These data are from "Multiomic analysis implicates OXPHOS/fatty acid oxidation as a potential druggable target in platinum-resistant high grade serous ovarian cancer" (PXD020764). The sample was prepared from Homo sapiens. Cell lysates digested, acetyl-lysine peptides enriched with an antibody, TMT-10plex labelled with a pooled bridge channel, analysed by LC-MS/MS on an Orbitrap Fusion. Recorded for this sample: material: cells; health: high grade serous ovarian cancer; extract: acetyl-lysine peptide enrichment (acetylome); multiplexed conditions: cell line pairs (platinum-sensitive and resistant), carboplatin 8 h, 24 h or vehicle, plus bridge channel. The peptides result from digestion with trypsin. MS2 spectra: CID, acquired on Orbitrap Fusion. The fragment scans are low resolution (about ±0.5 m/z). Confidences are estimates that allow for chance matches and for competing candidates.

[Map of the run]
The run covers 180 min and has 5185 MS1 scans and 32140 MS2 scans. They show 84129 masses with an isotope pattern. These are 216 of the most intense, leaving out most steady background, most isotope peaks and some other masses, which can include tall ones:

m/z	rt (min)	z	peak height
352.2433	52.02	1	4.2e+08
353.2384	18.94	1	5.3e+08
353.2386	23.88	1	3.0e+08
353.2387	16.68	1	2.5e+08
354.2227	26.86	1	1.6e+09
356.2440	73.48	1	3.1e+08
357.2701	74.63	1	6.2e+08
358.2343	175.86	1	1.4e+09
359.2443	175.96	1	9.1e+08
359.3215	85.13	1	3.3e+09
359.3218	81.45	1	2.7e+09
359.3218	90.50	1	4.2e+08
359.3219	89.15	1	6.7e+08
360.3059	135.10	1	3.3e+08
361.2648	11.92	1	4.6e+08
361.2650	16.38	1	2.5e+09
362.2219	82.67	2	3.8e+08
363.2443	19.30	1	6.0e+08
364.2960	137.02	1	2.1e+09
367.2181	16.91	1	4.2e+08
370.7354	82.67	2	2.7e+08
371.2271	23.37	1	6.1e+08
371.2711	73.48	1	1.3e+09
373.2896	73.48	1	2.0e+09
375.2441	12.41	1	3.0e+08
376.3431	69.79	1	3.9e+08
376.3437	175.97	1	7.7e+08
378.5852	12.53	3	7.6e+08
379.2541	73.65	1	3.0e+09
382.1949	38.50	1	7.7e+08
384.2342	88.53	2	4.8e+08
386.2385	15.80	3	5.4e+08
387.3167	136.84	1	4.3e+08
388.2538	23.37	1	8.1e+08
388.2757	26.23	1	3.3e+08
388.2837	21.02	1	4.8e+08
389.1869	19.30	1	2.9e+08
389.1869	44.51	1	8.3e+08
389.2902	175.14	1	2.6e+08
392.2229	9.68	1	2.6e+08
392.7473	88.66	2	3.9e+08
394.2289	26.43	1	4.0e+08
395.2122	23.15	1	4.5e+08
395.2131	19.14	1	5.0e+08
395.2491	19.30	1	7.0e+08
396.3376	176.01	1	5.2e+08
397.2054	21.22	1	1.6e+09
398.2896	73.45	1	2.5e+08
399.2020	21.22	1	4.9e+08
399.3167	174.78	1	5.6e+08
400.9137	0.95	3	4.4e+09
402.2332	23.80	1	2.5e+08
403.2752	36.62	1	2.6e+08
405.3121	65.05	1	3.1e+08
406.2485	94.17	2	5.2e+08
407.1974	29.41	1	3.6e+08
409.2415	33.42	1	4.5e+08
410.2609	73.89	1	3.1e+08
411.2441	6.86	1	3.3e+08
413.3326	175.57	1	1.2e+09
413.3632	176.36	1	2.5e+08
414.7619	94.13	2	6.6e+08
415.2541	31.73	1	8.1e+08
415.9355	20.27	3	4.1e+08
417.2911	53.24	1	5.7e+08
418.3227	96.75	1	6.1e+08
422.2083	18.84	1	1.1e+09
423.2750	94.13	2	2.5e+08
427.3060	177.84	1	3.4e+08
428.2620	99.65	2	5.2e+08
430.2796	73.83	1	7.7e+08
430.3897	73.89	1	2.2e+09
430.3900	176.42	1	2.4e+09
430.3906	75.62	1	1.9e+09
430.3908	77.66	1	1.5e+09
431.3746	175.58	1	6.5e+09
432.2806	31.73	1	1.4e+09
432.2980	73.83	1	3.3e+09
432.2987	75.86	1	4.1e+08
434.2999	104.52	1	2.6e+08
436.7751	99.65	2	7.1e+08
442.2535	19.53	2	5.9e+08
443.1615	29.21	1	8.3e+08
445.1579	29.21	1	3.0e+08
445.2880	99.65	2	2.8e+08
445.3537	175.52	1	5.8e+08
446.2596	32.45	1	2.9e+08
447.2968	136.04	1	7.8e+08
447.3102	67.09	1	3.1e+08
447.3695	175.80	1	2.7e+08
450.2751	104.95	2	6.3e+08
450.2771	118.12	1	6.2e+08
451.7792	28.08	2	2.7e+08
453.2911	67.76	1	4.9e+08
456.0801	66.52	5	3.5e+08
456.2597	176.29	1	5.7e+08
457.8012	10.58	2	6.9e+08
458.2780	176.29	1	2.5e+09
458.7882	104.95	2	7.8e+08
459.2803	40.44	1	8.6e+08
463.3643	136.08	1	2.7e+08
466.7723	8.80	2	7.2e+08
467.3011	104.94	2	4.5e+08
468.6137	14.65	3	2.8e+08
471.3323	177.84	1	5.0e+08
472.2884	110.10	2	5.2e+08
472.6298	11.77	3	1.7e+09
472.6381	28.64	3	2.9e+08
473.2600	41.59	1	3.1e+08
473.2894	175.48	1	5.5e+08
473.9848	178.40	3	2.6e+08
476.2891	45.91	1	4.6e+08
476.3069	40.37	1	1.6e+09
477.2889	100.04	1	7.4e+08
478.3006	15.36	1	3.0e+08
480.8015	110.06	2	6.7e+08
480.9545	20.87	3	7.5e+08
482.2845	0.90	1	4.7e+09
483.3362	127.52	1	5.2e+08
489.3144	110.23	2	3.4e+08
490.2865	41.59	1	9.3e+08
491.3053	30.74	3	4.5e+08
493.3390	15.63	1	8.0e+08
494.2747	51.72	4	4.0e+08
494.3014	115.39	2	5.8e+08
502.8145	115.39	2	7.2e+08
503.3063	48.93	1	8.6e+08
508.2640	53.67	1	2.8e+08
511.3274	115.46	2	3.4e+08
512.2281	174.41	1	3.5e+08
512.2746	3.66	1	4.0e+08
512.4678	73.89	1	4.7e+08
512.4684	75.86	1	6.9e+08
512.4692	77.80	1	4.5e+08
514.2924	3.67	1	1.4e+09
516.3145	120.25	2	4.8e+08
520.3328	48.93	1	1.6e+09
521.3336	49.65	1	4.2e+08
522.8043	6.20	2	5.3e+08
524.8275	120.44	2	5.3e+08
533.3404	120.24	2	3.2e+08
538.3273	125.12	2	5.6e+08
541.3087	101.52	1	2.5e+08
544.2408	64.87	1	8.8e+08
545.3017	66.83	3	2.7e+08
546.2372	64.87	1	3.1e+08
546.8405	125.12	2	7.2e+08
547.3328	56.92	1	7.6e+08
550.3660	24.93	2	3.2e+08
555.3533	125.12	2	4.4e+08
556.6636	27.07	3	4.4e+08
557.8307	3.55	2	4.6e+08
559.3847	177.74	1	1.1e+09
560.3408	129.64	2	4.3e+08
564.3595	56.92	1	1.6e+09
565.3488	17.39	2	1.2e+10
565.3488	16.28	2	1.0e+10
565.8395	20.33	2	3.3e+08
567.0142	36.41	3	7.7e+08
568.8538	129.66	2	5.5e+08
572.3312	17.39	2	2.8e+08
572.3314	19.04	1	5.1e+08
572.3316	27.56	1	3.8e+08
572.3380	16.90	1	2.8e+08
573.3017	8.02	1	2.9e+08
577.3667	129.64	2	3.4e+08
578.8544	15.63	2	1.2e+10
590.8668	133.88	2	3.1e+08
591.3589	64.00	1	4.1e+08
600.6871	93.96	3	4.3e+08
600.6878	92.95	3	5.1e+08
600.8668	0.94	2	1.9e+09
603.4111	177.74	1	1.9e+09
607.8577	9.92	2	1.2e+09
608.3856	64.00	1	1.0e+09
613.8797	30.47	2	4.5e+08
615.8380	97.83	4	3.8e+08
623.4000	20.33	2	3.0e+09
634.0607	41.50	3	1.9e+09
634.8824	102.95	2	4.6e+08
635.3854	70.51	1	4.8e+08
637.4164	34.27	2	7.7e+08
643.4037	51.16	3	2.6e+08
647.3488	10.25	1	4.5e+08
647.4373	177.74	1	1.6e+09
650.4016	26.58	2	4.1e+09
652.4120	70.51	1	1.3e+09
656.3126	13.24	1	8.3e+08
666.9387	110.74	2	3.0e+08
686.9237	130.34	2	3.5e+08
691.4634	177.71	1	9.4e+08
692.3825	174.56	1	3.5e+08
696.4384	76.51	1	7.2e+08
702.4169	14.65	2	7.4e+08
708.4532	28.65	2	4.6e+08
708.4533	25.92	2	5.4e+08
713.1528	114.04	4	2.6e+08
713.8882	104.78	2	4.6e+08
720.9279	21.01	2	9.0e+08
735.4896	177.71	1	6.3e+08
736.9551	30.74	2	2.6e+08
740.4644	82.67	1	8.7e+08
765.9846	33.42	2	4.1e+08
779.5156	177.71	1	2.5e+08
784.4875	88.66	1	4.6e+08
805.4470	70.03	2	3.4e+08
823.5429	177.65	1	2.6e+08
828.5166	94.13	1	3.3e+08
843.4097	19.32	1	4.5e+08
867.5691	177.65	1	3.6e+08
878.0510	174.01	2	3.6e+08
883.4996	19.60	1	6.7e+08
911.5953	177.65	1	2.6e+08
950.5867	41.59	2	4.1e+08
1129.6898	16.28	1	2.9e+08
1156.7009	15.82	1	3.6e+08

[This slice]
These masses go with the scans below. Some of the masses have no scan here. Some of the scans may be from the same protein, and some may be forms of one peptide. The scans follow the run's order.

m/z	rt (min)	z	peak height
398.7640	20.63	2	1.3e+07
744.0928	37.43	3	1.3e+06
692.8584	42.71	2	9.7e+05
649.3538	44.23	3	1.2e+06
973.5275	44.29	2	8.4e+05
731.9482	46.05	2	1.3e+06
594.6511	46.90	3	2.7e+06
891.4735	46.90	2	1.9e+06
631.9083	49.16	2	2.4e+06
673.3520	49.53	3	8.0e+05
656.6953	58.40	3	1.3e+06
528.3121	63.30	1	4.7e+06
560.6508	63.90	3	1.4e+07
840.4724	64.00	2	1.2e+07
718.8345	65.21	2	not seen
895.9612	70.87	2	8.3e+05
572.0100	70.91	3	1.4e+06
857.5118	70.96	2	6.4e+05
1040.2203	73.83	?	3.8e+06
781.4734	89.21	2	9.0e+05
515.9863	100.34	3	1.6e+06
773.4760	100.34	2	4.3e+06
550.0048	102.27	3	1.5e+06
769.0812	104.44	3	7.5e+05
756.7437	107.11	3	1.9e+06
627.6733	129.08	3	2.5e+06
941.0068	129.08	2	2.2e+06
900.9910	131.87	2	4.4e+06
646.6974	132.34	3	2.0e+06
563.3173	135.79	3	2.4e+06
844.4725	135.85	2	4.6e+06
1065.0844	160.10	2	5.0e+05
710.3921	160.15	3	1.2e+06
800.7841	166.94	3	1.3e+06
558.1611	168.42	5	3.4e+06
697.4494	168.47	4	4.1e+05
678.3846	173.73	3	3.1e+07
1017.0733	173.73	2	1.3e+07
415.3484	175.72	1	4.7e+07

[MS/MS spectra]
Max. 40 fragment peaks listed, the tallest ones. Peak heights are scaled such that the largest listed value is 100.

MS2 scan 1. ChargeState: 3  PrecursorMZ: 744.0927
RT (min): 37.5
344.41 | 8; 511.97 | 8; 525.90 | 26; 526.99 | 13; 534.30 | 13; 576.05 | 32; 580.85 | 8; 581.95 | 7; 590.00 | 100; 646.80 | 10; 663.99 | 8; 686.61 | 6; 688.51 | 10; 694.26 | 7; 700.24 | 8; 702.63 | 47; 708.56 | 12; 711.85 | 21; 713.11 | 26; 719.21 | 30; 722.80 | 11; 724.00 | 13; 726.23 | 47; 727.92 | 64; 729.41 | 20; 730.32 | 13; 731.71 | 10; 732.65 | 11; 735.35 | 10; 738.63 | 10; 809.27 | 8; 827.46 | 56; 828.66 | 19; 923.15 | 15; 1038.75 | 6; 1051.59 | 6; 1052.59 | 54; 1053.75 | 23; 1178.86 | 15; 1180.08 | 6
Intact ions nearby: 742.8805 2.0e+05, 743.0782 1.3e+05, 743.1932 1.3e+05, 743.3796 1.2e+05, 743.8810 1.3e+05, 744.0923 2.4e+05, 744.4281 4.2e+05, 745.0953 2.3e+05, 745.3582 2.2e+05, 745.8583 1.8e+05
Ions assigned: 590.00 is b8 2+, 827.46 is y7, 1052.59 is y9, 702.63 is b10 2+, 719.21 is y12 2+, 525.90 is b7 2+, 1053.75 is y9 13C, 923.15 is y16 2+, 1178.86 is b8, 580.85 is b8-H2O 2+
Rank 1: [+229.1629]-RPLPTQQQPQPSQK[+42.0106]LGR, 0.90

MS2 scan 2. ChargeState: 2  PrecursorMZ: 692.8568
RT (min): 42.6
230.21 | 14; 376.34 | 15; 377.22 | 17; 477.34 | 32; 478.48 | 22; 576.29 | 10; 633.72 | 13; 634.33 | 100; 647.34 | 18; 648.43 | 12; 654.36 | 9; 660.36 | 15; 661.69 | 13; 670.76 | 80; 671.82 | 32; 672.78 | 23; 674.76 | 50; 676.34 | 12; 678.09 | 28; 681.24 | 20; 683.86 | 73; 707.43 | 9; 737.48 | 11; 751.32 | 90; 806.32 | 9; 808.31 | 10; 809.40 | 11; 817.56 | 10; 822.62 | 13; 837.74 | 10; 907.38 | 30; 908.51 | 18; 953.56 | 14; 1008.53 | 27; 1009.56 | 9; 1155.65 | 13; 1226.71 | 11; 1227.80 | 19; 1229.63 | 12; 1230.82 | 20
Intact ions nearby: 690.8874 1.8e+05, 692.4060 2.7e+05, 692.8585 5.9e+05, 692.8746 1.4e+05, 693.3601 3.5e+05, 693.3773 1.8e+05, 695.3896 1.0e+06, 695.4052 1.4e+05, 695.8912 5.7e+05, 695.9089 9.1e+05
Ions assigned: 634.33 is y5, 751.32 is b5, 683.86 is precursor-H2O 2+, 907.38 is y8, 1008.53 is y9, 908.51 is y8 13C, 377.22 is b1, 953.56 is b7, 822.62 is b6, 1009.56 is y9 13C, 806.32 is y7
Rank 1: [+229.1629]-FTTGDAMSK[+42.0106]R, 0.99

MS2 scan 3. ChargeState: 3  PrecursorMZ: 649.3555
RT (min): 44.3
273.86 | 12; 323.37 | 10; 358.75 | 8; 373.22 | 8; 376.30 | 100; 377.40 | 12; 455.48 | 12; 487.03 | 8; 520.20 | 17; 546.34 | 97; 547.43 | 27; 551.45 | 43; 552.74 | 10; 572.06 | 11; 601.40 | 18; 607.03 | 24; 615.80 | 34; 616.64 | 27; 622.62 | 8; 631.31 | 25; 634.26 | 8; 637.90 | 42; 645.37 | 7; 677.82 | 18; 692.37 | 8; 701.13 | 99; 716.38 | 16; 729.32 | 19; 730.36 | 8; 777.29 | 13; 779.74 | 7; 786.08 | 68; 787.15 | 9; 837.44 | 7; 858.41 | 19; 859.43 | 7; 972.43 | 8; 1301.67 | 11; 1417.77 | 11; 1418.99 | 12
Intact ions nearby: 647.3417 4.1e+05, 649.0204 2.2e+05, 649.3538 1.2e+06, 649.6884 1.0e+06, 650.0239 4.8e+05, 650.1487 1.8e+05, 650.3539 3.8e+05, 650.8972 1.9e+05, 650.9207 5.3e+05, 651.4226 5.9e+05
Ions assigned: 376.30 is y1, 701.13 is b10 2+, 546.34 is y2, 786.08 is b11 2+, 551.45 is b7 2+, 615.80 is b8 2+, 547.43 is y2 13C, 607.03 is b8-H2O 2+, 729.32 is b4, 858.41 is b5, 601.40 is b3, 716.38 is y4, 377.40 is y1 13C, 273.86 is y2 2+, 1301.67 is b9, 323.37 is y3 2+, 730.36 is b4 13C, 972.43 is b6, 358.75 is y4 2+, 859.43 is b5 13C, 645.37 is y3
Rank 1: [+229.1629]-EEIQENEEAVK[+42.0106]K[+229.1629], 0.99

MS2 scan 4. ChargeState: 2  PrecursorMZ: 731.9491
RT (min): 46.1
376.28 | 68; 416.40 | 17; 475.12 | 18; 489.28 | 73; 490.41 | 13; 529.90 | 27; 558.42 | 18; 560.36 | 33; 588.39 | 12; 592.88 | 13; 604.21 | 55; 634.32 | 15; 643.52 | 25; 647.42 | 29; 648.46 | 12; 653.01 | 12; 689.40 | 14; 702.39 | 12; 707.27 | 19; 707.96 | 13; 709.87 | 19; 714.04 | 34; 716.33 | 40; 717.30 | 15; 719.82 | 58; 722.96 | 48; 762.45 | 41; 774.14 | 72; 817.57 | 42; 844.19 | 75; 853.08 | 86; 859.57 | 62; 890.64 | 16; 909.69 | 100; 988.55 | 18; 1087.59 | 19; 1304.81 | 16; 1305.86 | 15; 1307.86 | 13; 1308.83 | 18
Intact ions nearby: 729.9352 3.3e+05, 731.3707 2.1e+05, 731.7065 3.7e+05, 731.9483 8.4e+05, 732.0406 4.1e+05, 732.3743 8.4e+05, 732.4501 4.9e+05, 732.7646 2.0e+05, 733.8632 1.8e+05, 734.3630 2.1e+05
Ions assigned: 489.28 is b3, 376.28 is y1, 859.57 is y5, 604.21 is b4, 722.96 is precursor-H2O 2+, 1087.59 is b8, 988.55 is b7, 689.40 is y4, 490.41 is b3 13C, 588.39 is y3
Rank 1: [+229.1629]-TGTDK[+42.0106]TLVK[+229.1629], 0.99

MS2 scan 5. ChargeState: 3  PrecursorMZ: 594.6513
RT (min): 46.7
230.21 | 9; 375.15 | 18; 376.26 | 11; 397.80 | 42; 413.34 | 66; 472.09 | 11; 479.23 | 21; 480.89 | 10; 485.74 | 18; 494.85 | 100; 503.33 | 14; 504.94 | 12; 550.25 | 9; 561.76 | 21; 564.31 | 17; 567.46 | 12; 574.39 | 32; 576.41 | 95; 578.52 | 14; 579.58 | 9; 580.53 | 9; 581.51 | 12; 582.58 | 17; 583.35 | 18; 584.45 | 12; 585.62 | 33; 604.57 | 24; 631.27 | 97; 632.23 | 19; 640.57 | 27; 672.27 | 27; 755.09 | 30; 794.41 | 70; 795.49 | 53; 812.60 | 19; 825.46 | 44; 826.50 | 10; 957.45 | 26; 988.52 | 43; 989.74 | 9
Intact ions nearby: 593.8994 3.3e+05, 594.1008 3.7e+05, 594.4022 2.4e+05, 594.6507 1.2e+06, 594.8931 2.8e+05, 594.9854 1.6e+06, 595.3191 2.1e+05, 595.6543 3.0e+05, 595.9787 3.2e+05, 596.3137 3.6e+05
Ions assigned: 494.85 is b6 2+, 631.27 is y6, 576.41 is b7 2+, 794.41 is y7, 413.34 is b5 2+, 825.46 is b5, 988.52 is b6, 397.80 is y7 2+, 574.39 is y5, 755.09 is b11 2+, 640.57 is b9 2+, 957.45 is y8, 479.23 is y8 2+, 632.23 is y6 13C, 375.15 is y3, 564.31 is y9 2+, 503.33 is y4, 567.46 is b7-H2O 2+, 826.50 is b5 13C
Rank 1: [+229.1629]-VPNDK[+42.0106]YYGAQTVR, 0.99

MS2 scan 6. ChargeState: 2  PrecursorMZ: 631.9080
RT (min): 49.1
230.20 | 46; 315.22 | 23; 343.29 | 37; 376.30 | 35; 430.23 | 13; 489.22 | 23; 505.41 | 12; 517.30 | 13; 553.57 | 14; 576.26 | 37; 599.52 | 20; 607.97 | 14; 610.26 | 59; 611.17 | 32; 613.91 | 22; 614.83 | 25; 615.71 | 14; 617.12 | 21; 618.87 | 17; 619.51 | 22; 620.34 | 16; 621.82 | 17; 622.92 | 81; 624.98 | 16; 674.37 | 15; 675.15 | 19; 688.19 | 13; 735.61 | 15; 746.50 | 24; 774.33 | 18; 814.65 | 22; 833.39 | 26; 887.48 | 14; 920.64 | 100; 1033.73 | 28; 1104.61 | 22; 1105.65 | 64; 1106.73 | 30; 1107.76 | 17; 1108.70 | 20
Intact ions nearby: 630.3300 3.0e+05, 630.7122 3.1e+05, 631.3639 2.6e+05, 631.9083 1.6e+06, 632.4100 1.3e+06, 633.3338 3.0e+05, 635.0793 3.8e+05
Ions assigned: 920.64 is y6, 622.92 is precursor-H2O 2+, 343.29 is b1, 576.26 is y3, 376.30 is y1, 833.39 is y5, 746.50 is y4, 489.22 is y2 or a3, 315.22 is a1, 774.33 is b5, 887.48 is b6, 430.23 is b2, 517.30 is b3
Rank 1: [+229.1629]-ISSK[+42.0106]SLK[+229.1629], 0.95

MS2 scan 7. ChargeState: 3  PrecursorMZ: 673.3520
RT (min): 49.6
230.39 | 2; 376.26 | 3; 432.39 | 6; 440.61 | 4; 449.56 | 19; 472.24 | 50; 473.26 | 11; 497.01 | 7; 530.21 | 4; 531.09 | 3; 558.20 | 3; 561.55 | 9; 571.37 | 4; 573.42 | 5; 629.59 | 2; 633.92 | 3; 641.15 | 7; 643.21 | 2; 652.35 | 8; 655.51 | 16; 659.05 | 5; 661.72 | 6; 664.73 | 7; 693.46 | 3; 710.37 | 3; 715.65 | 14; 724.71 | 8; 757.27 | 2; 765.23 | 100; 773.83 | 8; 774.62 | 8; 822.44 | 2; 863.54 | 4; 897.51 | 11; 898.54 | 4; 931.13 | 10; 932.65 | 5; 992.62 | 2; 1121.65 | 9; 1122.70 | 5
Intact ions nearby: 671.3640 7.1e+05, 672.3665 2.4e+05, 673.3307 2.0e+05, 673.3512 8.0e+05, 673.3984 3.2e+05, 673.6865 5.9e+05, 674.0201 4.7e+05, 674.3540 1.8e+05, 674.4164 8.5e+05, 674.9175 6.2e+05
Ions assigned: 765.23 is b12-H2O 2+, 472.24 is y4, 449.56 is y8 2+, 715.65 is b11-H2O 2+, 897.51 is y8, 473.26 is y4 13C, 1121.65 is b8, 561.55 is b8 2+, 773.83 is b12 2+, 724.71 is b11 2+, 497.01 is b7 2+, 432.39 is b6 2+, 1122.70 is b8 13C, 863.54 is b6, 571.37 is y5, 898.54 is y8 13C, 693.46 is b5, 992.62 is b7
Rank 1: [+229.1629]-GASTFK[+42.0106]EEPQTVPEAR, 0.90

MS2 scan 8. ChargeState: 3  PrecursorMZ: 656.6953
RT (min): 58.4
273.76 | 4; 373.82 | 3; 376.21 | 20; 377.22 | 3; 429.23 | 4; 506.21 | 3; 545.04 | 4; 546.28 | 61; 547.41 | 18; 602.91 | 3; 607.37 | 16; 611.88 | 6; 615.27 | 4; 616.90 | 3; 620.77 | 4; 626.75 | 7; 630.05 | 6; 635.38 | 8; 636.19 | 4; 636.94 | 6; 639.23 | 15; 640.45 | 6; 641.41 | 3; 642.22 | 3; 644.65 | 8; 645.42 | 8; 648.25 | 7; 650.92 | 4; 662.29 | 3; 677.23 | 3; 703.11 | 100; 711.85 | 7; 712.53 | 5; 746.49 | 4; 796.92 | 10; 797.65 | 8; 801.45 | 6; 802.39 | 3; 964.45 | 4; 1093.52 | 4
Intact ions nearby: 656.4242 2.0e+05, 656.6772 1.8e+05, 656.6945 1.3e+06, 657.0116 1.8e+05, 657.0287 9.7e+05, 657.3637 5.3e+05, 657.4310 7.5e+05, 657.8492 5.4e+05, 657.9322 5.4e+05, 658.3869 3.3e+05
Ions assigned: 703.11 is b11-H2O 2+, 546.28 is y2, 376.21 is y1, 796.92 is b12 2+ or y12-H2O 2+, 645.42 is y3, 711.85 is b11 2+, 801.45 is b6, 611.88 is b9 2+, 273.76 is y2 2+, 615.27 is b4, 1093.52 is b8, 429.23 is b2, 964.45 is b7, 746.49 is y4, 377.22 is y1 13C, 662.29 is b10 2+, 373.82 is y4 2+, 802.39 is b6 13C
Rank 1: [+229.1629]-QASVADYEETVK[+42.0106]K[+229.1629], 0.99

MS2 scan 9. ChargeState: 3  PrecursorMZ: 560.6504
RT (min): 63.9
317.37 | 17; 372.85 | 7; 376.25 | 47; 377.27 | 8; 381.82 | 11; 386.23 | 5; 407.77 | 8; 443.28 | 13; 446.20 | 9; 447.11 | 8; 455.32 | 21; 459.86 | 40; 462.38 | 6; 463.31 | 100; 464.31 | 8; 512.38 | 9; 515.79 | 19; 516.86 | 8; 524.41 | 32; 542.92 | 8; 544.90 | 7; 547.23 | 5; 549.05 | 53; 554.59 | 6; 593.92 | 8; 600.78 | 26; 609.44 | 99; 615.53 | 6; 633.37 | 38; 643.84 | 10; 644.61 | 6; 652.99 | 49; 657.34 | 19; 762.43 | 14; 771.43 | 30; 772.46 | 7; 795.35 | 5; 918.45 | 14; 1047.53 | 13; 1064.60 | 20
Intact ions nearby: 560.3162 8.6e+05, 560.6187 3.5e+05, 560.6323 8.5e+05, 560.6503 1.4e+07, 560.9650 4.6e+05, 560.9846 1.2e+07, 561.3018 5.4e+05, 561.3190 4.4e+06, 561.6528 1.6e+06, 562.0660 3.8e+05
Ions assigned: 463.31 is y2, 609.44 is b8 2+, 652.99 is b9 2+, 376.25 is y1, 459.86 is b6 2+, 633.37 is y3, 524.41 is b7 2+, 771.43 is b5, 600.78 is b8-NH3 2+ or b8-H2O 2+, 455.32 is y5 2+, 657.34 is b4, 317.37 is y3 2+, 762.43 is y4, 918.45 is b6, 1047.53 is b7, 381.82 is y4 2+, 643.84 is b9-H2O 2+, 512.38 is y6 2+, 464.31 is y2 13C, 772.46 is b5 13C, 554.59 is precursor-H2O 3+, 386.23 is b5 2+
Rank 1: [+229.1629]-DVNVNFEK[+42.0106]SK[+229.1629], 0.99

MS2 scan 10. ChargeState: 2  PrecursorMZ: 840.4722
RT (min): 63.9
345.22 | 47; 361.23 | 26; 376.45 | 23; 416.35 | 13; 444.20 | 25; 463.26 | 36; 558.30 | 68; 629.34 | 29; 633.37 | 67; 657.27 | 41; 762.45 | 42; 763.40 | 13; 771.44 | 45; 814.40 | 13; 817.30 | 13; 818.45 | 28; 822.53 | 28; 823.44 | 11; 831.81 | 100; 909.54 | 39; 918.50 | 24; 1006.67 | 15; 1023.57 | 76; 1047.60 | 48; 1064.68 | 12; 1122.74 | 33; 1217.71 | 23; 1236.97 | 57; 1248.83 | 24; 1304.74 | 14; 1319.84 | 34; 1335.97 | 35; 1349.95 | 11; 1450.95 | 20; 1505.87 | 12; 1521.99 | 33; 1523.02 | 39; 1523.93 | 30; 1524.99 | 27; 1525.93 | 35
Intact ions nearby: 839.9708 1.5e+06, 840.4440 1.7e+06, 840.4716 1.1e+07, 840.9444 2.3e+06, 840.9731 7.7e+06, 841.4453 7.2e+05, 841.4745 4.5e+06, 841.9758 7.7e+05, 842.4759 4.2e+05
The same neutral mass as scan 9, at another charge and at about the same time. Shared peaks include that scan's b4, b5, b6, b7, y1, y2, y3 and y4.
Ions assigned: 831.81 is precursor-H2O 2+, 1023.57 is y6, 558.30 is b3, 633.37 is y3, 1047.60 is b7, 345.22 is b1, 771.44 is b5, 762.45 is y4, 657.27 is b4, 909.54 is y5, 463.26 is y2, 1122.74 is y7, 629.34 is a4, 444.20 is b2, 918.50 is b6, 1217.71 is b8, 376.45 is y1, 1304.74 is b9, 763.40 is y4 13C, 416.35 is a2
Rank 1: [+229.1629]-DVNVNFEK[+42.0106]SK[+229.1629], 0.99

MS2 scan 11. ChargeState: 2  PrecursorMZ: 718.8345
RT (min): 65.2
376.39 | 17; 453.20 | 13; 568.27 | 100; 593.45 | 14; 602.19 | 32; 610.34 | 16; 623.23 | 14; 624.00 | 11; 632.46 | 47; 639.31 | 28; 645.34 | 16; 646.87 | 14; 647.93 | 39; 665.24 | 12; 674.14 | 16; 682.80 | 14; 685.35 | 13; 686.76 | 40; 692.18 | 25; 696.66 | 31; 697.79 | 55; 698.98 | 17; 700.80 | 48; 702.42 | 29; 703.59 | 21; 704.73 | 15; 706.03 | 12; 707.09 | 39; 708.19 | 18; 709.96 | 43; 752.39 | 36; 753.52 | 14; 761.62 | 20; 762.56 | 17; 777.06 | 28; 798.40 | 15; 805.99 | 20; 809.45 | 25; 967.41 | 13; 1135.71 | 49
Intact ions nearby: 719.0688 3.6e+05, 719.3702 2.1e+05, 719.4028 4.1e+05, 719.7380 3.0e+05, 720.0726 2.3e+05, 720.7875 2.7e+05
Ions assigned: 568.27 is y9 2+, 1135.71 is y9, 632.46 is y10 2+, 709.96 is precursor-H2O 2+, 639.31 is y4, 809.45 is y5, 610.34 is b6-H2O, 798.40 is b7, 967.41 is y7 or b8-NH3, 453.20 is y3 or b4-NH3
Rank 1: [+42.0106]-MQPASAK[+42.0106]WYDR, 0.99

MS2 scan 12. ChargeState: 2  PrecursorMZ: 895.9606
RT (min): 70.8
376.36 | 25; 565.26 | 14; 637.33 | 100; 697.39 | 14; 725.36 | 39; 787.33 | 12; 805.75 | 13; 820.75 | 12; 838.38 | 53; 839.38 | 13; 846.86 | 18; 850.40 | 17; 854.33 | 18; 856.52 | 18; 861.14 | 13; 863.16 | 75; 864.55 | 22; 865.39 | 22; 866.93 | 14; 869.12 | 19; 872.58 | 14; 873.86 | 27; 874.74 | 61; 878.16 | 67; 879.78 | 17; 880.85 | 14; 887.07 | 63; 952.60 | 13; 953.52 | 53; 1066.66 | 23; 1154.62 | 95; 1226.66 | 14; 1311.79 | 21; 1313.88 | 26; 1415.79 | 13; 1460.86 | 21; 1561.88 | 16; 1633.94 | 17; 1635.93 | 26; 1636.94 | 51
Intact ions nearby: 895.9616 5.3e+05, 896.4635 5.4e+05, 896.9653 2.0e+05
Ions assigned: 637.33 is y3, 1154.62 is b9, 887.07 is precursor-H2O 2+, 838.38 is b5, 953.52 is y7, 725.36 is b4, 1313.88 is y10, 376.36 is y1, 1066.66 is y8, 1460.86 is y11, 1226.66 is y9, 697.39 is a4, 565.26 is b3, 1415.79 is b11, 952.60 is b7
Rank 1: [+229.1629]-TFSC[+57.0215]LGGSDNFK[+229.1629], 0.99

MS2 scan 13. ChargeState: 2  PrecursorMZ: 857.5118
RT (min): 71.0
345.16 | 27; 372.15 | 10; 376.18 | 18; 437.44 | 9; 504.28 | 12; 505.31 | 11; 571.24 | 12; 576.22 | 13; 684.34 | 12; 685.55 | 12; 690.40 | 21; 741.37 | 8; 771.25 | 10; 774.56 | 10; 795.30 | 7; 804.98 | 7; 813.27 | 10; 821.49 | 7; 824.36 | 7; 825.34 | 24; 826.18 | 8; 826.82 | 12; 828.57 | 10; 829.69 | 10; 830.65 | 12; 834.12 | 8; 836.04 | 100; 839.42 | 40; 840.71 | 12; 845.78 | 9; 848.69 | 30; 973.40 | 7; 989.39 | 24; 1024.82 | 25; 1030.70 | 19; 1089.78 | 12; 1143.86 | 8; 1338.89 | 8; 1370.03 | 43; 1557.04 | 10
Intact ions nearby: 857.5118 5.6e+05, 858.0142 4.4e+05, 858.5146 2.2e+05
Ions assigned: 1370.03 is y10, 848.69 is precursor-H2O 2+, 345.16 is b1, 690.40 is y4, 1030.70 is y7, 376.18 is y1, 504.28 is y2, 571.24 is b3, 684.34 is b4, 685.55 is y10 2+, 1143.86 is y8, 741.37 is b5, 1338.89 is b10, 973.40 is y6
Rank 1: [+229.1629]-DPELGLK[+42.0106]SVQK[+229.1629], 0.99

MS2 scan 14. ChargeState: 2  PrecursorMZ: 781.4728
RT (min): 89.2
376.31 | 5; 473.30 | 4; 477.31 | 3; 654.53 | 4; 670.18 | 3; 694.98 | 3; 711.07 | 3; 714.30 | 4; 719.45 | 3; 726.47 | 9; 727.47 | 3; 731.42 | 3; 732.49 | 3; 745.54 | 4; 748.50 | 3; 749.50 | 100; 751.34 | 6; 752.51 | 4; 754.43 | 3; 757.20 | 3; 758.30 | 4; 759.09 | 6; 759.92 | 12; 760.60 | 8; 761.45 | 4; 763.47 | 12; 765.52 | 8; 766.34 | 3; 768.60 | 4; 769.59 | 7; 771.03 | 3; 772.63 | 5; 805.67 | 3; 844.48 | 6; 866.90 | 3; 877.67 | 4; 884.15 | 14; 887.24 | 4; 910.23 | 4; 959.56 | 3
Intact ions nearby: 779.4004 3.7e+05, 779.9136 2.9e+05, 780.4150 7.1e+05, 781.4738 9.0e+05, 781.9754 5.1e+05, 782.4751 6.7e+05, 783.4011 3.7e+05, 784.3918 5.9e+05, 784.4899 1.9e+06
Ions assigned: 844.48 is y5, 376.31 is y1, 731.42 is y4, 959.56 is y6
Rank 1: [+229.1629]-LM[+15.9949]LDLNK[+42.0106]AK[+229.1629], 0.90

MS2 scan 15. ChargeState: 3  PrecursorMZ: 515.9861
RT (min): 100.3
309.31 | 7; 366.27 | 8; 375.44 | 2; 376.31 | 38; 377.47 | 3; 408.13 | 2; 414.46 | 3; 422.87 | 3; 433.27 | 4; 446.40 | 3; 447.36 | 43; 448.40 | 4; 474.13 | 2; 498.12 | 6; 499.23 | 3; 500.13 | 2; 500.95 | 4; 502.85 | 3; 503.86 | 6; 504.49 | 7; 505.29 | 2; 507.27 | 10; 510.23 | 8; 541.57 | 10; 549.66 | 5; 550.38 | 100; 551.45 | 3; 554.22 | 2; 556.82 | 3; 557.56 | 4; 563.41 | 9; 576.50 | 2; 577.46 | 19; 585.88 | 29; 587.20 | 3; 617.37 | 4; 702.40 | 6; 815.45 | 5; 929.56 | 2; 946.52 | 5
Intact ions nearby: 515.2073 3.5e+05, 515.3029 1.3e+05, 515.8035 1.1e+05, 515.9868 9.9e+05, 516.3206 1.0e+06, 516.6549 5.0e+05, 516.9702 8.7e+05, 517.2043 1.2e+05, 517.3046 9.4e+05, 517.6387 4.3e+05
Ions assigned: 550.38 is b7 2+, 447.36 is y2, 376.31 is y1, 585.88 is b8 2+, 541.57 is b7-H2O 2+, 366.27 is y4 2+, 702.40 is b4, 815.45 is b5, 448.40 is y2 13C, 617.37 is y3, 422.87 is y5 2+, 377.47 is y1 13C, 929.56 is b6
Rank 1: [+229.1629]-LMLDLNK[+42.0106]AK[+229.1629], 0.99

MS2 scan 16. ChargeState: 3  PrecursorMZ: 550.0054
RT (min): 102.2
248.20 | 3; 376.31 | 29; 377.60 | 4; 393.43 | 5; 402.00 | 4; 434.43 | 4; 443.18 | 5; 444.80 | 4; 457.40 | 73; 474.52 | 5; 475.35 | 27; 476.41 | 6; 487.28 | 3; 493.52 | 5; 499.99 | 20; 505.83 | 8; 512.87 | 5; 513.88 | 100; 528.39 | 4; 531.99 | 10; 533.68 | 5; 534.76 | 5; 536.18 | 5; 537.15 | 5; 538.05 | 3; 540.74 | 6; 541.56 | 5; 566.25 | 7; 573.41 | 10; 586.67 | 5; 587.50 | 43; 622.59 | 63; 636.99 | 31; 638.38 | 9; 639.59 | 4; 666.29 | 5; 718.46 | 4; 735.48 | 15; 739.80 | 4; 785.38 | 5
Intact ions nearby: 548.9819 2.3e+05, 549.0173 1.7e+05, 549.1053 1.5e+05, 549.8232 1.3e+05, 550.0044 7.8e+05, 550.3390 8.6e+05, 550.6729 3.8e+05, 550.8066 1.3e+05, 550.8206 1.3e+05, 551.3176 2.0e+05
Ions assigned: 513.88 is b7 2+, 457.40 is b6 2+, 622.59 is y3, 587.50 is b8 2+, 636.99 is b9 2+, 376.31 is y1, 475.35 is y2, 735.48 is y4, 638.38 is b4, 505.83 is y6 2+, 476.41 is y2 13C, 785.38 is b5, 718.46 is y4-NH3
Rank 1: [+229.1629]-SHAIFQIFVK[+229.1629], 0.99

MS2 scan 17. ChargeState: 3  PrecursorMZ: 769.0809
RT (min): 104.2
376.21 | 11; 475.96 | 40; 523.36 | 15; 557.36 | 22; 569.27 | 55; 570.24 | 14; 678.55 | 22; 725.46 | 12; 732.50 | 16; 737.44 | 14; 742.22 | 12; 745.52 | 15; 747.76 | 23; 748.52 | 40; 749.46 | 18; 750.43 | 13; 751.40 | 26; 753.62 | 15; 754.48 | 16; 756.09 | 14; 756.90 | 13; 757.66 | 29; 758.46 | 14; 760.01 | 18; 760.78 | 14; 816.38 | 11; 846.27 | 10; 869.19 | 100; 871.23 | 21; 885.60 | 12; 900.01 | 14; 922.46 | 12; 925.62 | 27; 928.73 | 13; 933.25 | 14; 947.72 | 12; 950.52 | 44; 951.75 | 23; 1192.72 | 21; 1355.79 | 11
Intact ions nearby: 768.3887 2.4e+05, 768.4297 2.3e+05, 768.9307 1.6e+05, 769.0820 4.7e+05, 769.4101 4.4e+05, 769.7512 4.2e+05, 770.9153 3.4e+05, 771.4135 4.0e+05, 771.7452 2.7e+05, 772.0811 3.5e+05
Ions assigned: 869.19 is b12 2+, 569.27 is y5, 950.52 is y8, 475.96 is y8 2+, 557.36 is b3 or y9 2+, 678.55 is b9 2+, 1192.72 is b8, 570.24 is y5 13C, 922.46 is y15-H2O 2+, 1355.79 is b9
Rank 1: [+229.1629]-LTIEFTEEYPNK[+42.0106]PPTVR, 0.90

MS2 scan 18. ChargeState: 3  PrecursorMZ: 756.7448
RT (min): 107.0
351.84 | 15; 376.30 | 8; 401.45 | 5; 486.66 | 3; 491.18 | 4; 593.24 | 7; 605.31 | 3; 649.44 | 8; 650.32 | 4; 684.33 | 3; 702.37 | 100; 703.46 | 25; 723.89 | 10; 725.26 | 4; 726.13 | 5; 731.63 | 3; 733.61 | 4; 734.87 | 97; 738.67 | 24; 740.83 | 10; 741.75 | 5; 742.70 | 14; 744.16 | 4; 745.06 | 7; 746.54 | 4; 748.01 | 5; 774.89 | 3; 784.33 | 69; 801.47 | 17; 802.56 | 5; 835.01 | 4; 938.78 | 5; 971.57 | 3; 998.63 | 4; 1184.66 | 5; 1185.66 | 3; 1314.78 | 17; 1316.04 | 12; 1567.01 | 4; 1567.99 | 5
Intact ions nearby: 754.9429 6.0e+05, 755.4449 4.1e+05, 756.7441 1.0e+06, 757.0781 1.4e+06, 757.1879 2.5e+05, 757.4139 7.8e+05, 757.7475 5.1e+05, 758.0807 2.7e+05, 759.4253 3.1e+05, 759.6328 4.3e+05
Ions assigned: 702.37 is y4, 734.87 is b10 2+, 784.33 is b11 2+, 703.46 is y4 13C, 801.47 is y5, 351.84 is y4 2+, 376.30 is y1, 649.44 is b9 2+, 802.56 is y5 13C, 401.45 is y5 2+, 1184.66 is b8, 1567.99 is b11 13C, 998.63 is b6, 1567.01 is b11, 491.18 is y2, 971.57 is y6, 605.31 is y3, 1185.66 is b8 13C, 684.33 is y4-H2O, 774.89 is b11-H2O 2+
Rank 1: [+229.1629]-IEYDTFGELK[+42.0106]VPNDK[+229.1629], 0.99

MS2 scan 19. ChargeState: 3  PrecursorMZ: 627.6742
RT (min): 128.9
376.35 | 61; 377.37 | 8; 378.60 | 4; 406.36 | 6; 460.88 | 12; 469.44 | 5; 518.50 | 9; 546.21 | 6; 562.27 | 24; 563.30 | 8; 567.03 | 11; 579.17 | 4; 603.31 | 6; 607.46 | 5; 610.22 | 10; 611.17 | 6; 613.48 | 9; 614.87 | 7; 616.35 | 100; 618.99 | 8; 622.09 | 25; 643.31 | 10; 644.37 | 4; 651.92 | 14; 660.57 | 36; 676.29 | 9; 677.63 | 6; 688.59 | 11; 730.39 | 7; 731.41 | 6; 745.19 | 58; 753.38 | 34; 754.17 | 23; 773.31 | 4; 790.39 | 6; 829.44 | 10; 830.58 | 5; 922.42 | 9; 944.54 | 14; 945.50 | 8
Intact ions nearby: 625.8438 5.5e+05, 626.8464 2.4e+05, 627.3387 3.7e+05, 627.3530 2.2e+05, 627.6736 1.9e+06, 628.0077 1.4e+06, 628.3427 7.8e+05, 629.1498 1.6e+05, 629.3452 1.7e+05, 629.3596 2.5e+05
Ions assigned: 376.35 is y1, 660.57 is b9 2+, 753.38 is b10 2+, 562.27 is y2, 944.54 is b6, 829.44 is b5, 643.31 is b3, 676.29 is y3 or y9 2+, 377.37 is y1 13C, 563.30 is y2 13C, 945.50 is b6 13C, 730.39 is b4, 546.21 is b7 2+, 603.31 is b8 2+, 406.36 is b5-H2O 2+, 790.39 is y4, 830.58 is b5 13C, 469.44 is y5 2+, 773.31 is y4-NH3, 644.37 is b3 13C
Rank 1: [+229.1629]-NWLSVDFNNWK[+229.1629], 0.99

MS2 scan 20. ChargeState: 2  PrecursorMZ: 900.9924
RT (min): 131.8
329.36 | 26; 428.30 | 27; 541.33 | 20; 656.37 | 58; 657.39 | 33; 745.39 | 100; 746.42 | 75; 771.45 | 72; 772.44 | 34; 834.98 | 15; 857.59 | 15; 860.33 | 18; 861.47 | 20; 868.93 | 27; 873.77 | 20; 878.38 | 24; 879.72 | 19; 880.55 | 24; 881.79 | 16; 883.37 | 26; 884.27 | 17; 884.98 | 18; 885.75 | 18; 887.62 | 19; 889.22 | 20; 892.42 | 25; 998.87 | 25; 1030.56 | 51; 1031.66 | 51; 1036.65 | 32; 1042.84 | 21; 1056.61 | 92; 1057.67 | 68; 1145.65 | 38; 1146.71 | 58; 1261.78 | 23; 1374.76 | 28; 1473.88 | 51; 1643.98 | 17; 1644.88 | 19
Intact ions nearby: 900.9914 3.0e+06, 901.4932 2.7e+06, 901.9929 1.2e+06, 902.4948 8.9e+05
Ions assigned: 745.39 is y5, 1056.61 is b7, 771.45 is b5, 1057.67 is b7 13C, 656.37 is b4, 1030.56 is y7, 1145.65 is y8, 772.44 is b5 13C, 428.30 is b2, 329.36 is b1, 541.33 is b3, 860.33 is y6
Rank 1: [+229.1629]-VVLDDK[+42.0106]DYFLFR, 0.99

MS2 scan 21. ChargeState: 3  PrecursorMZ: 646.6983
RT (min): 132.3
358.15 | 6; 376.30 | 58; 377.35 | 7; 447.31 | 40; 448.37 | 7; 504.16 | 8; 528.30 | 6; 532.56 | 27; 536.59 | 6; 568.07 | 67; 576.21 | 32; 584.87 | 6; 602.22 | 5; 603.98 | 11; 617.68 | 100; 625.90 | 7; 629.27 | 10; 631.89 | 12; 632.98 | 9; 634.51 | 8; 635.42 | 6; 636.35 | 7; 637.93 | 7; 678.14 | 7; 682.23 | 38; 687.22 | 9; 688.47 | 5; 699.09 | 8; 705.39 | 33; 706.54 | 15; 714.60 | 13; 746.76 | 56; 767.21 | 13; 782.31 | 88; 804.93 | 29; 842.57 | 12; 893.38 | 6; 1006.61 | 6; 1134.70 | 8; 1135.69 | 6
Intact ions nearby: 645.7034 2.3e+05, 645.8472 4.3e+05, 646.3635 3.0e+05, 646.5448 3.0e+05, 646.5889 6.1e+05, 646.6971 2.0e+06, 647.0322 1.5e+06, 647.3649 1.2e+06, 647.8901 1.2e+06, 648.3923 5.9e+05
Ions assigned: 617.68 is b10 2+, 782.31 is b13 2+, 568.07 is b9 2+, 376.30 is y1, 746.76 is b12 2+, 447.31 is y2, 682.23 is b11 2+, 705.39 is y4, 576.21 is y3, 532.56 is b8 2+, 706.54 is y4 13C, 504.16 is b7 2+, 1134.70 is b9, 377.35 is y1 13C, 448.37 is y2 13C, 893.38 is b6, 1006.61 is b7, 1135.69 is b9 13C, 528.30 is b3
Rank 1: [+229.1629]-QAVSMFLGAVEEAK[+229.1629], 0.99

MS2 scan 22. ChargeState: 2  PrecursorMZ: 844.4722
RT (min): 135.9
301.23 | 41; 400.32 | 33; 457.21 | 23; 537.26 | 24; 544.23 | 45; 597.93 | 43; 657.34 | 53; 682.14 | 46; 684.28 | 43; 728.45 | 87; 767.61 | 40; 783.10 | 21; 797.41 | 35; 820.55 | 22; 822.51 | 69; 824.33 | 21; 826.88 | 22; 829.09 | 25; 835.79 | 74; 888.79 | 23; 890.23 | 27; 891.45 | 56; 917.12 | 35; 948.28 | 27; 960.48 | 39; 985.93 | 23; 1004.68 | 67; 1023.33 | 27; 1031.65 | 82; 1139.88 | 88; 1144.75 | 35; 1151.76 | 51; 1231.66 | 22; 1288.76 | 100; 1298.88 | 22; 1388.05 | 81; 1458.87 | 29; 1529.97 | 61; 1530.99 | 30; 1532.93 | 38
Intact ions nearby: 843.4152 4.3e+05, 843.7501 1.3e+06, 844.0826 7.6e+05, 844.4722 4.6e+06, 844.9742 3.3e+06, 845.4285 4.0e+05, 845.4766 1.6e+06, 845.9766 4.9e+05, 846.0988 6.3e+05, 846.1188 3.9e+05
Ions assigned: 1288.76 is y11, 728.45 is b6, 1031.65 is y8, 1388.05 is y12, 835.79 is precursor-H2O 2+, 1004.68 is b8, 891.45 is b7, 657.34 is b5, 1151.76 is b9, 544.23 is b4, 684.28 is y5, 301.23 is b1, 960.48 is y7, 1144.75 is y9, 797.41 is y6, 400.32 is b2, 537.26 is y4, 457.21 is b3, 1231.66 is y10, 1298.88 is b10
Rank 1: [+229.1629]-AVGSIAYLFFTNR, 0.99

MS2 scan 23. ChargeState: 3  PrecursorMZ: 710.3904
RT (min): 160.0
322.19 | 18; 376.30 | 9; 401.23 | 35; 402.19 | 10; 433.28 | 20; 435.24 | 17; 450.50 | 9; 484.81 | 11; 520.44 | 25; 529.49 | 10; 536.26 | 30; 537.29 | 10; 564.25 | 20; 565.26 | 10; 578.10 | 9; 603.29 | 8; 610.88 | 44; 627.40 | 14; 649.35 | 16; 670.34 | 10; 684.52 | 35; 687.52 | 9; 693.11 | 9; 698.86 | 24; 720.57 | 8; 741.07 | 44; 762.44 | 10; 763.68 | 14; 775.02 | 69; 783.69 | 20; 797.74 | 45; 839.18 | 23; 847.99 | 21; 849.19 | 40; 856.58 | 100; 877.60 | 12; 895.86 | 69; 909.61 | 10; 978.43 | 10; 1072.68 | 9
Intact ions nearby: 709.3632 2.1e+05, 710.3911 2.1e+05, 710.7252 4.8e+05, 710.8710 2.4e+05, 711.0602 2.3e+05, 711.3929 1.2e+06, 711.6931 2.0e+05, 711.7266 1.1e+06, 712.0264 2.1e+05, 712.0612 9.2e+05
Ions assigned: 797.74 is b12 2+, 741.07 is b11 2+, 610.88 is b9 2+, 684.52 is b10 2+, 536.26 is y4, 520.44 is b8-H2O 2+, 847.99 is b13 2+, 322.19 is y2, 435.24 is y3, 649.35 is y5, 762.44 is y6, 909.61 is y7, 529.49 is b8 2+, 537.29 is y4 13C, 1072.68 is y8
Rank 1: [+229.1629]-TPQSQQSAYFLLTLFR, 0.90

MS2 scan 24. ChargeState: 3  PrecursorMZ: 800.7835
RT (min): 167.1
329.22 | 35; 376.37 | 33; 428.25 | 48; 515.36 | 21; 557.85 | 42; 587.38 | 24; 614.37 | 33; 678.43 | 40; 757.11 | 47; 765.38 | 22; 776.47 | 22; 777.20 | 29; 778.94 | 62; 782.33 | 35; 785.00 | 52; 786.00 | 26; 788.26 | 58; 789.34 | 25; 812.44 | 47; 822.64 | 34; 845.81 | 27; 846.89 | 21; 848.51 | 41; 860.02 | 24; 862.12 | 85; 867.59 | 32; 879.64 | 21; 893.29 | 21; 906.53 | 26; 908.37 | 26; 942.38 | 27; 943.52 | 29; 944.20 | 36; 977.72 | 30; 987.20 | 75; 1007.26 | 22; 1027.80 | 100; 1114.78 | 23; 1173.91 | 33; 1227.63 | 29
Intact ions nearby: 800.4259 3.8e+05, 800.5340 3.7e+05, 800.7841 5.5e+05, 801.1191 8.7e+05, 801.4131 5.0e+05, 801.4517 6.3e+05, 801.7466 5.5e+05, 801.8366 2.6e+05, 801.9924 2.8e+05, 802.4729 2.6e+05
Ions assigned: 1027.80 is b16-H2O 2+, 862.12 is b13 2+, 987.20 is b15 2+, 428.25 is y4, 812.44 is b12 2+, 557.85 is b7 2+, 848.51 is y8, 678.43 is y6, 329.22 is y3, 822.64 is y15 2+, 614.37 is b8 2+, 977.72 is y9, 943.52 is b14 2+, 1227.63 is b8, 777.20 is b11 2+, 587.38 is b3 or y11 2+, 1114.78 is b7, 515.36 is y5
Rank 1: [+229.1629]-DLEK[+42.0106]PFLLPVEAVYSVPGR, 0.99

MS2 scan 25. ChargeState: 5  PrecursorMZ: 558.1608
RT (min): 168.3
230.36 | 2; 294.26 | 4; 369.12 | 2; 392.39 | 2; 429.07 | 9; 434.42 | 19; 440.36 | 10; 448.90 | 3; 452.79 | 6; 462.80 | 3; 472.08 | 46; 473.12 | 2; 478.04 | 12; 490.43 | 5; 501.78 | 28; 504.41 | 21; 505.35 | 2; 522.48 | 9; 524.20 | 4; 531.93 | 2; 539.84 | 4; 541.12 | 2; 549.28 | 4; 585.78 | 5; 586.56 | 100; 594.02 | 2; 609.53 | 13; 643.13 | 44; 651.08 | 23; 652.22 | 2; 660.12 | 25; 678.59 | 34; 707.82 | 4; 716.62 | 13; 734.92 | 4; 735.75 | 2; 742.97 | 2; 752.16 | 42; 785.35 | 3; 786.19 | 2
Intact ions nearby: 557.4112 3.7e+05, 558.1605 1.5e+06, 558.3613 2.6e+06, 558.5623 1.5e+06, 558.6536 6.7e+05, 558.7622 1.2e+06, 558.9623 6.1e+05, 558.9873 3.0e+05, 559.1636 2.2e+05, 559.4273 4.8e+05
Ions assigned: 586.56 is y8 2+, 643.13 is y9 2+, 752.16 is b10 2+, 678.59 is y10 2+, 660.12 is b8 2+, 504.41 is b5 2+, 716.62 is b9 2+, 609.53 is b7 2+, 429.07 is y9 3+, 522.48 is y6 2+, 452.79 is y10 3+, 490.43 is y11 3+, 294.26 is b1 2+, 524.20 is y12 3+, 734.92 is y11 2+, 448.90 is y5 2+, 785.35 is y12 2+, 392.39 is y4 2+
Rank 1: [+229.1629]-K[+229.1629]LPPLPLTLALGAFLNHRK[+229.1629], 0.99

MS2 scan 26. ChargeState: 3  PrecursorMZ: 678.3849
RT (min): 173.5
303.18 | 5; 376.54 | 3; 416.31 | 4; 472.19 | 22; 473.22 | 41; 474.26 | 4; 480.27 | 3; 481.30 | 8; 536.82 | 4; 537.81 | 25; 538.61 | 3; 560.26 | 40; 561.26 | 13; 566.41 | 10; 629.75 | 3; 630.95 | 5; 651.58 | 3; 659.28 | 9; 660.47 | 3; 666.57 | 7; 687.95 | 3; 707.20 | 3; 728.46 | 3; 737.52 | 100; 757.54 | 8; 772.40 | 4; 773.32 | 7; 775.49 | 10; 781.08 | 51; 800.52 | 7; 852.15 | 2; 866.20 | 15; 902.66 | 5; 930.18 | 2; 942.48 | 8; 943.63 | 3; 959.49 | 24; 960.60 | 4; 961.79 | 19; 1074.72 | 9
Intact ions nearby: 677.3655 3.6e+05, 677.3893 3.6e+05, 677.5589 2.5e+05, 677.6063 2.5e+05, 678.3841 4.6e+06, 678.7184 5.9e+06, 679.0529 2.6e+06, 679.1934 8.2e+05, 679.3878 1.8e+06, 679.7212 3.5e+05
Ions assigned: 781.08 is b12 2+, 473.22 is y4, 560.26 is y5, 537.81 is b7 2+, 959.49 is y9, 961.79 is b6, 866.20 is b14 2+, 775.49 is b5, 566.41 is b8 2+, 1074.72 is b7, 659.28 is y6, 942.48 is y9-NH3, 757.54 is b5-H2O, 800.52 is b13-H2O 2+, 773.32 is y7, 303.18 is y2, 902.66 is y8, 630.95 is b9 2+, 536.82 is y10 2+, 474.26 is y4 13C, 416.31 is y3, 960.60 is y9 13C, 687.95 is b10 2+, 480.27 is y9 2+, 660.47 is y6 13C, 629.75 is y11 2+, 930.18 is b15 2+
Rank 1: [+229.1629]-FALITWIGENVSGLQR, 0.99

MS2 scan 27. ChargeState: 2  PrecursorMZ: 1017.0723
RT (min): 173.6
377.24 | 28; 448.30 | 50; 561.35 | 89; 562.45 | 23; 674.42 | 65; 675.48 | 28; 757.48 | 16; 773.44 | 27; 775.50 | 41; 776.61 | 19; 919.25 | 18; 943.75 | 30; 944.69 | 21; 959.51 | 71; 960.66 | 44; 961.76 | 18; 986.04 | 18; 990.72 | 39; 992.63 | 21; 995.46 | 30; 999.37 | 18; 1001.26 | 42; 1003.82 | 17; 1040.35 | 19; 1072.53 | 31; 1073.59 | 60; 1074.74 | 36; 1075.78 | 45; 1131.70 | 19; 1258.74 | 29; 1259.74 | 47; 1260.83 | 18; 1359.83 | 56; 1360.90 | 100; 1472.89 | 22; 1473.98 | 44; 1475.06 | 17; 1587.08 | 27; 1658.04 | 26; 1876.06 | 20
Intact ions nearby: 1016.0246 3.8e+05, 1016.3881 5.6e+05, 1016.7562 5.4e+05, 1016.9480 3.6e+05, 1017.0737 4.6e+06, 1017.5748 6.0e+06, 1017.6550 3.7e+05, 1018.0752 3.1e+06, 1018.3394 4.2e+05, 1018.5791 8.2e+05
Same neutral mass as scan 26, at another charge and at about the same time. The peaks in common include scan 26's b5, y7 and y9.
Ions assigned: 561.35 is b3, 959.51 is y9, 674.42 is b4, 1359.83 is y12, 448.30 is b2, 1473.98 is b11, 960.66 is y9 13C, 775.50 is b5, 1072.53 is y10, 1258.74 is y11, 377.24 is b1, 675.48 is b4 13C, 773.44 is y7, 562.45 is b3 13C, 1472.89 is y13, 776.61 is b5 13C, 1131.70 is b8, 1475.06 is b11 13C, 757.48 is b5-H2O
Rank 1: [+229.1629]-FALITWIGENVSGLQR, 0.99

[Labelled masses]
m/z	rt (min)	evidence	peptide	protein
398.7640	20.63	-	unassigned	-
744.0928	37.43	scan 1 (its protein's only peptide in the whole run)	[+229.1629]-RPLPTQQQPQPSQK[+42.0106]LGR	CXXC1 (rests on one peptide)
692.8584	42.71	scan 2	[+229.1629]-FTTGDAMSK[+42.0106]R	COTL1
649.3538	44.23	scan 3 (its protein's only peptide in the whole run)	[+229.1629]-EEIQENEEAVK[+42.0106]K[+229.1629]	TERF2IP (rests on one peptide)
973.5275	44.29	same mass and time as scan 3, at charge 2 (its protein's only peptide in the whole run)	[+229.1629]-EEIQENEEAVK[+42.0106]K[+229.1629]	TERF2IP (rests on one peptide)
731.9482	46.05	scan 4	[+229.1629]-TGTDK[+42.0106]TLVK[+229.1629]	COTL1
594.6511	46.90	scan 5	[+229.1629]-VPNDK[+42.0106]YYGAQTVR	FH
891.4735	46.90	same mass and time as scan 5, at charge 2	[+229.1629]-VPNDK[+42.0106]YYGAQTVR	FH
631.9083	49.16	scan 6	[+229.1629]-ISSK[+42.0106]SLK[+229.1629]	SUGP2
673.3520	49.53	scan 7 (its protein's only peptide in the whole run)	[+229.1629]-GASTFK[+42.0106]EEPQTVPEAR	JUNB (rests on one peptide)
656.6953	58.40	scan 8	[+229.1629]-QASVADYEETVK[+42.0106]K[+229.1629]	ALDH7A1
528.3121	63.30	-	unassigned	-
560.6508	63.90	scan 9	[+229.1629]-DVNVNFEK[+42.0106]SK[+229.1629]	PTGES3
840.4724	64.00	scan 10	[+229.1629]-DVNVNFEK[+42.0106]SK[+229.1629]	PTGES3
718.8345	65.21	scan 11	[+42.0106]-MQPASAK[+42.0106]WYDR	PTGES3
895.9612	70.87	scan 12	[+229.1629]-TFSC[+57.0215]LGGSDNFK[+229.1629]	PTGES3
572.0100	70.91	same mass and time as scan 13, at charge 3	[+229.1629]-DPELGLK[+42.0106]SVQK[+229.1629]	TUFM
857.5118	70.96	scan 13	[+229.1629]-DPELGLK[+42.0106]SVQK[+229.1629]	TUFM
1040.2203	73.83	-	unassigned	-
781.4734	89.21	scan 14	[+229.1629]-LM[+15.9949]LDLNK[+42.0106]AK[+229.1629]	HADHB
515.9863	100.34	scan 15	[+229.1629]-LMLDLNK[+42.0106]AK[+229.1629]	HADHB
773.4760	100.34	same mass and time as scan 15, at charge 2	[+229.1629]-LMLDLNK[+42.0106]AK[+229.1629]	HADHB
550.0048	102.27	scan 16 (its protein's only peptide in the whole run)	[+229.1629]-SHAIFQIFVK[+229.1629]	KIF18B (rests on one peptide)
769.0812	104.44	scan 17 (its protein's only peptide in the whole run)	[+229.1629]-LTIEFTEEYPNK[+42.0106]PPTVR	UBE2A (rests on one peptide)
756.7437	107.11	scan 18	[+229.1629]-IEYDTFGELK[+42.0106]VPNDK[+229.1629]	FH
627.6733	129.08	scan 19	[+229.1629]-NWLSVDFNNWK[+229.1629]	PTGES3
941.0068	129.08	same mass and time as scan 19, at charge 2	[+229.1629]-NWLSVDFNNWK[+229.1629]	PTGES3
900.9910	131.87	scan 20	[+229.1629]-VVLDDK[+42.0106]DYFLFR	HSPE1
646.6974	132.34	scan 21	[+229.1629]-QAVSMFLGAVEEAK[+229.1629]	ALDH7A1
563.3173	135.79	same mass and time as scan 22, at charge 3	[+229.1629]-AVGSIAYLFFTNR	LDLR
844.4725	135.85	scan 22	[+229.1629]-AVGSIAYLFFTNR	LDLR
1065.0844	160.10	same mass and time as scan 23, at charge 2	[+229.1629]-TPQSQQSAYFLLTLFR	RNF213
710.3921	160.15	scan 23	[+229.1629]-TPQSQQSAYFLLTLFR	RNF213
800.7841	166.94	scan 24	[+229.1629]-DLEK[+42.0106]PFLLPVEAVYSVPGR	TUFM
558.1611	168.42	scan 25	[+229.1629]-K[+229.1629]LPPLPLTLALGAFLNHRK[+229.1629]	TOMM40
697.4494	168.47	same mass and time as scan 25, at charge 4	[+229.1629]-K[+229.1629]LPPLPLTLALGAFLNHRK[+229.1629]	TOMM40
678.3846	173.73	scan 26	[+229.1629]-FALITWIGENVSGLQR	COTL1
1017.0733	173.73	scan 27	[+229.1629]-FALITWIGENVSGLQR	COTL1
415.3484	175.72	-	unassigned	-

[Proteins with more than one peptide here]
- Scans 2, 4, 26 and 27: 3 peptides of Coactosin-like protein (COTL1, Q14019). These scans cover residues 64-73, 76-91 and 94-102 of its 142 residues.
- Scans 5 and 18: 2 peptides of Fumarate hydratase, mitochondrial (FH, P07954). These scans cover residues 52-74 of its 510 residues.
- Scans 8 and 21: 2 peptides of Alpha-aminoadipic semialdehyde dehydrogenase (ALDH7A1, P49419). These scans cover residues 82-94 and 376-389 of its 539 residues.
- Scans 9, 10, 11, 12 and 19: 4 peptides of Prostaglandin E synthase 3 (PTGES3, Q15185). These scans cover residues 1-11, 26-35, 37-48 and 97-107 of its 160 residues.
- Scans 13 and 24: 2 peptides of Elongation factor Tu, mitochondrial (TUFM, P49411). These scans cover residues 231-241 and 256-274 of its 455 residues.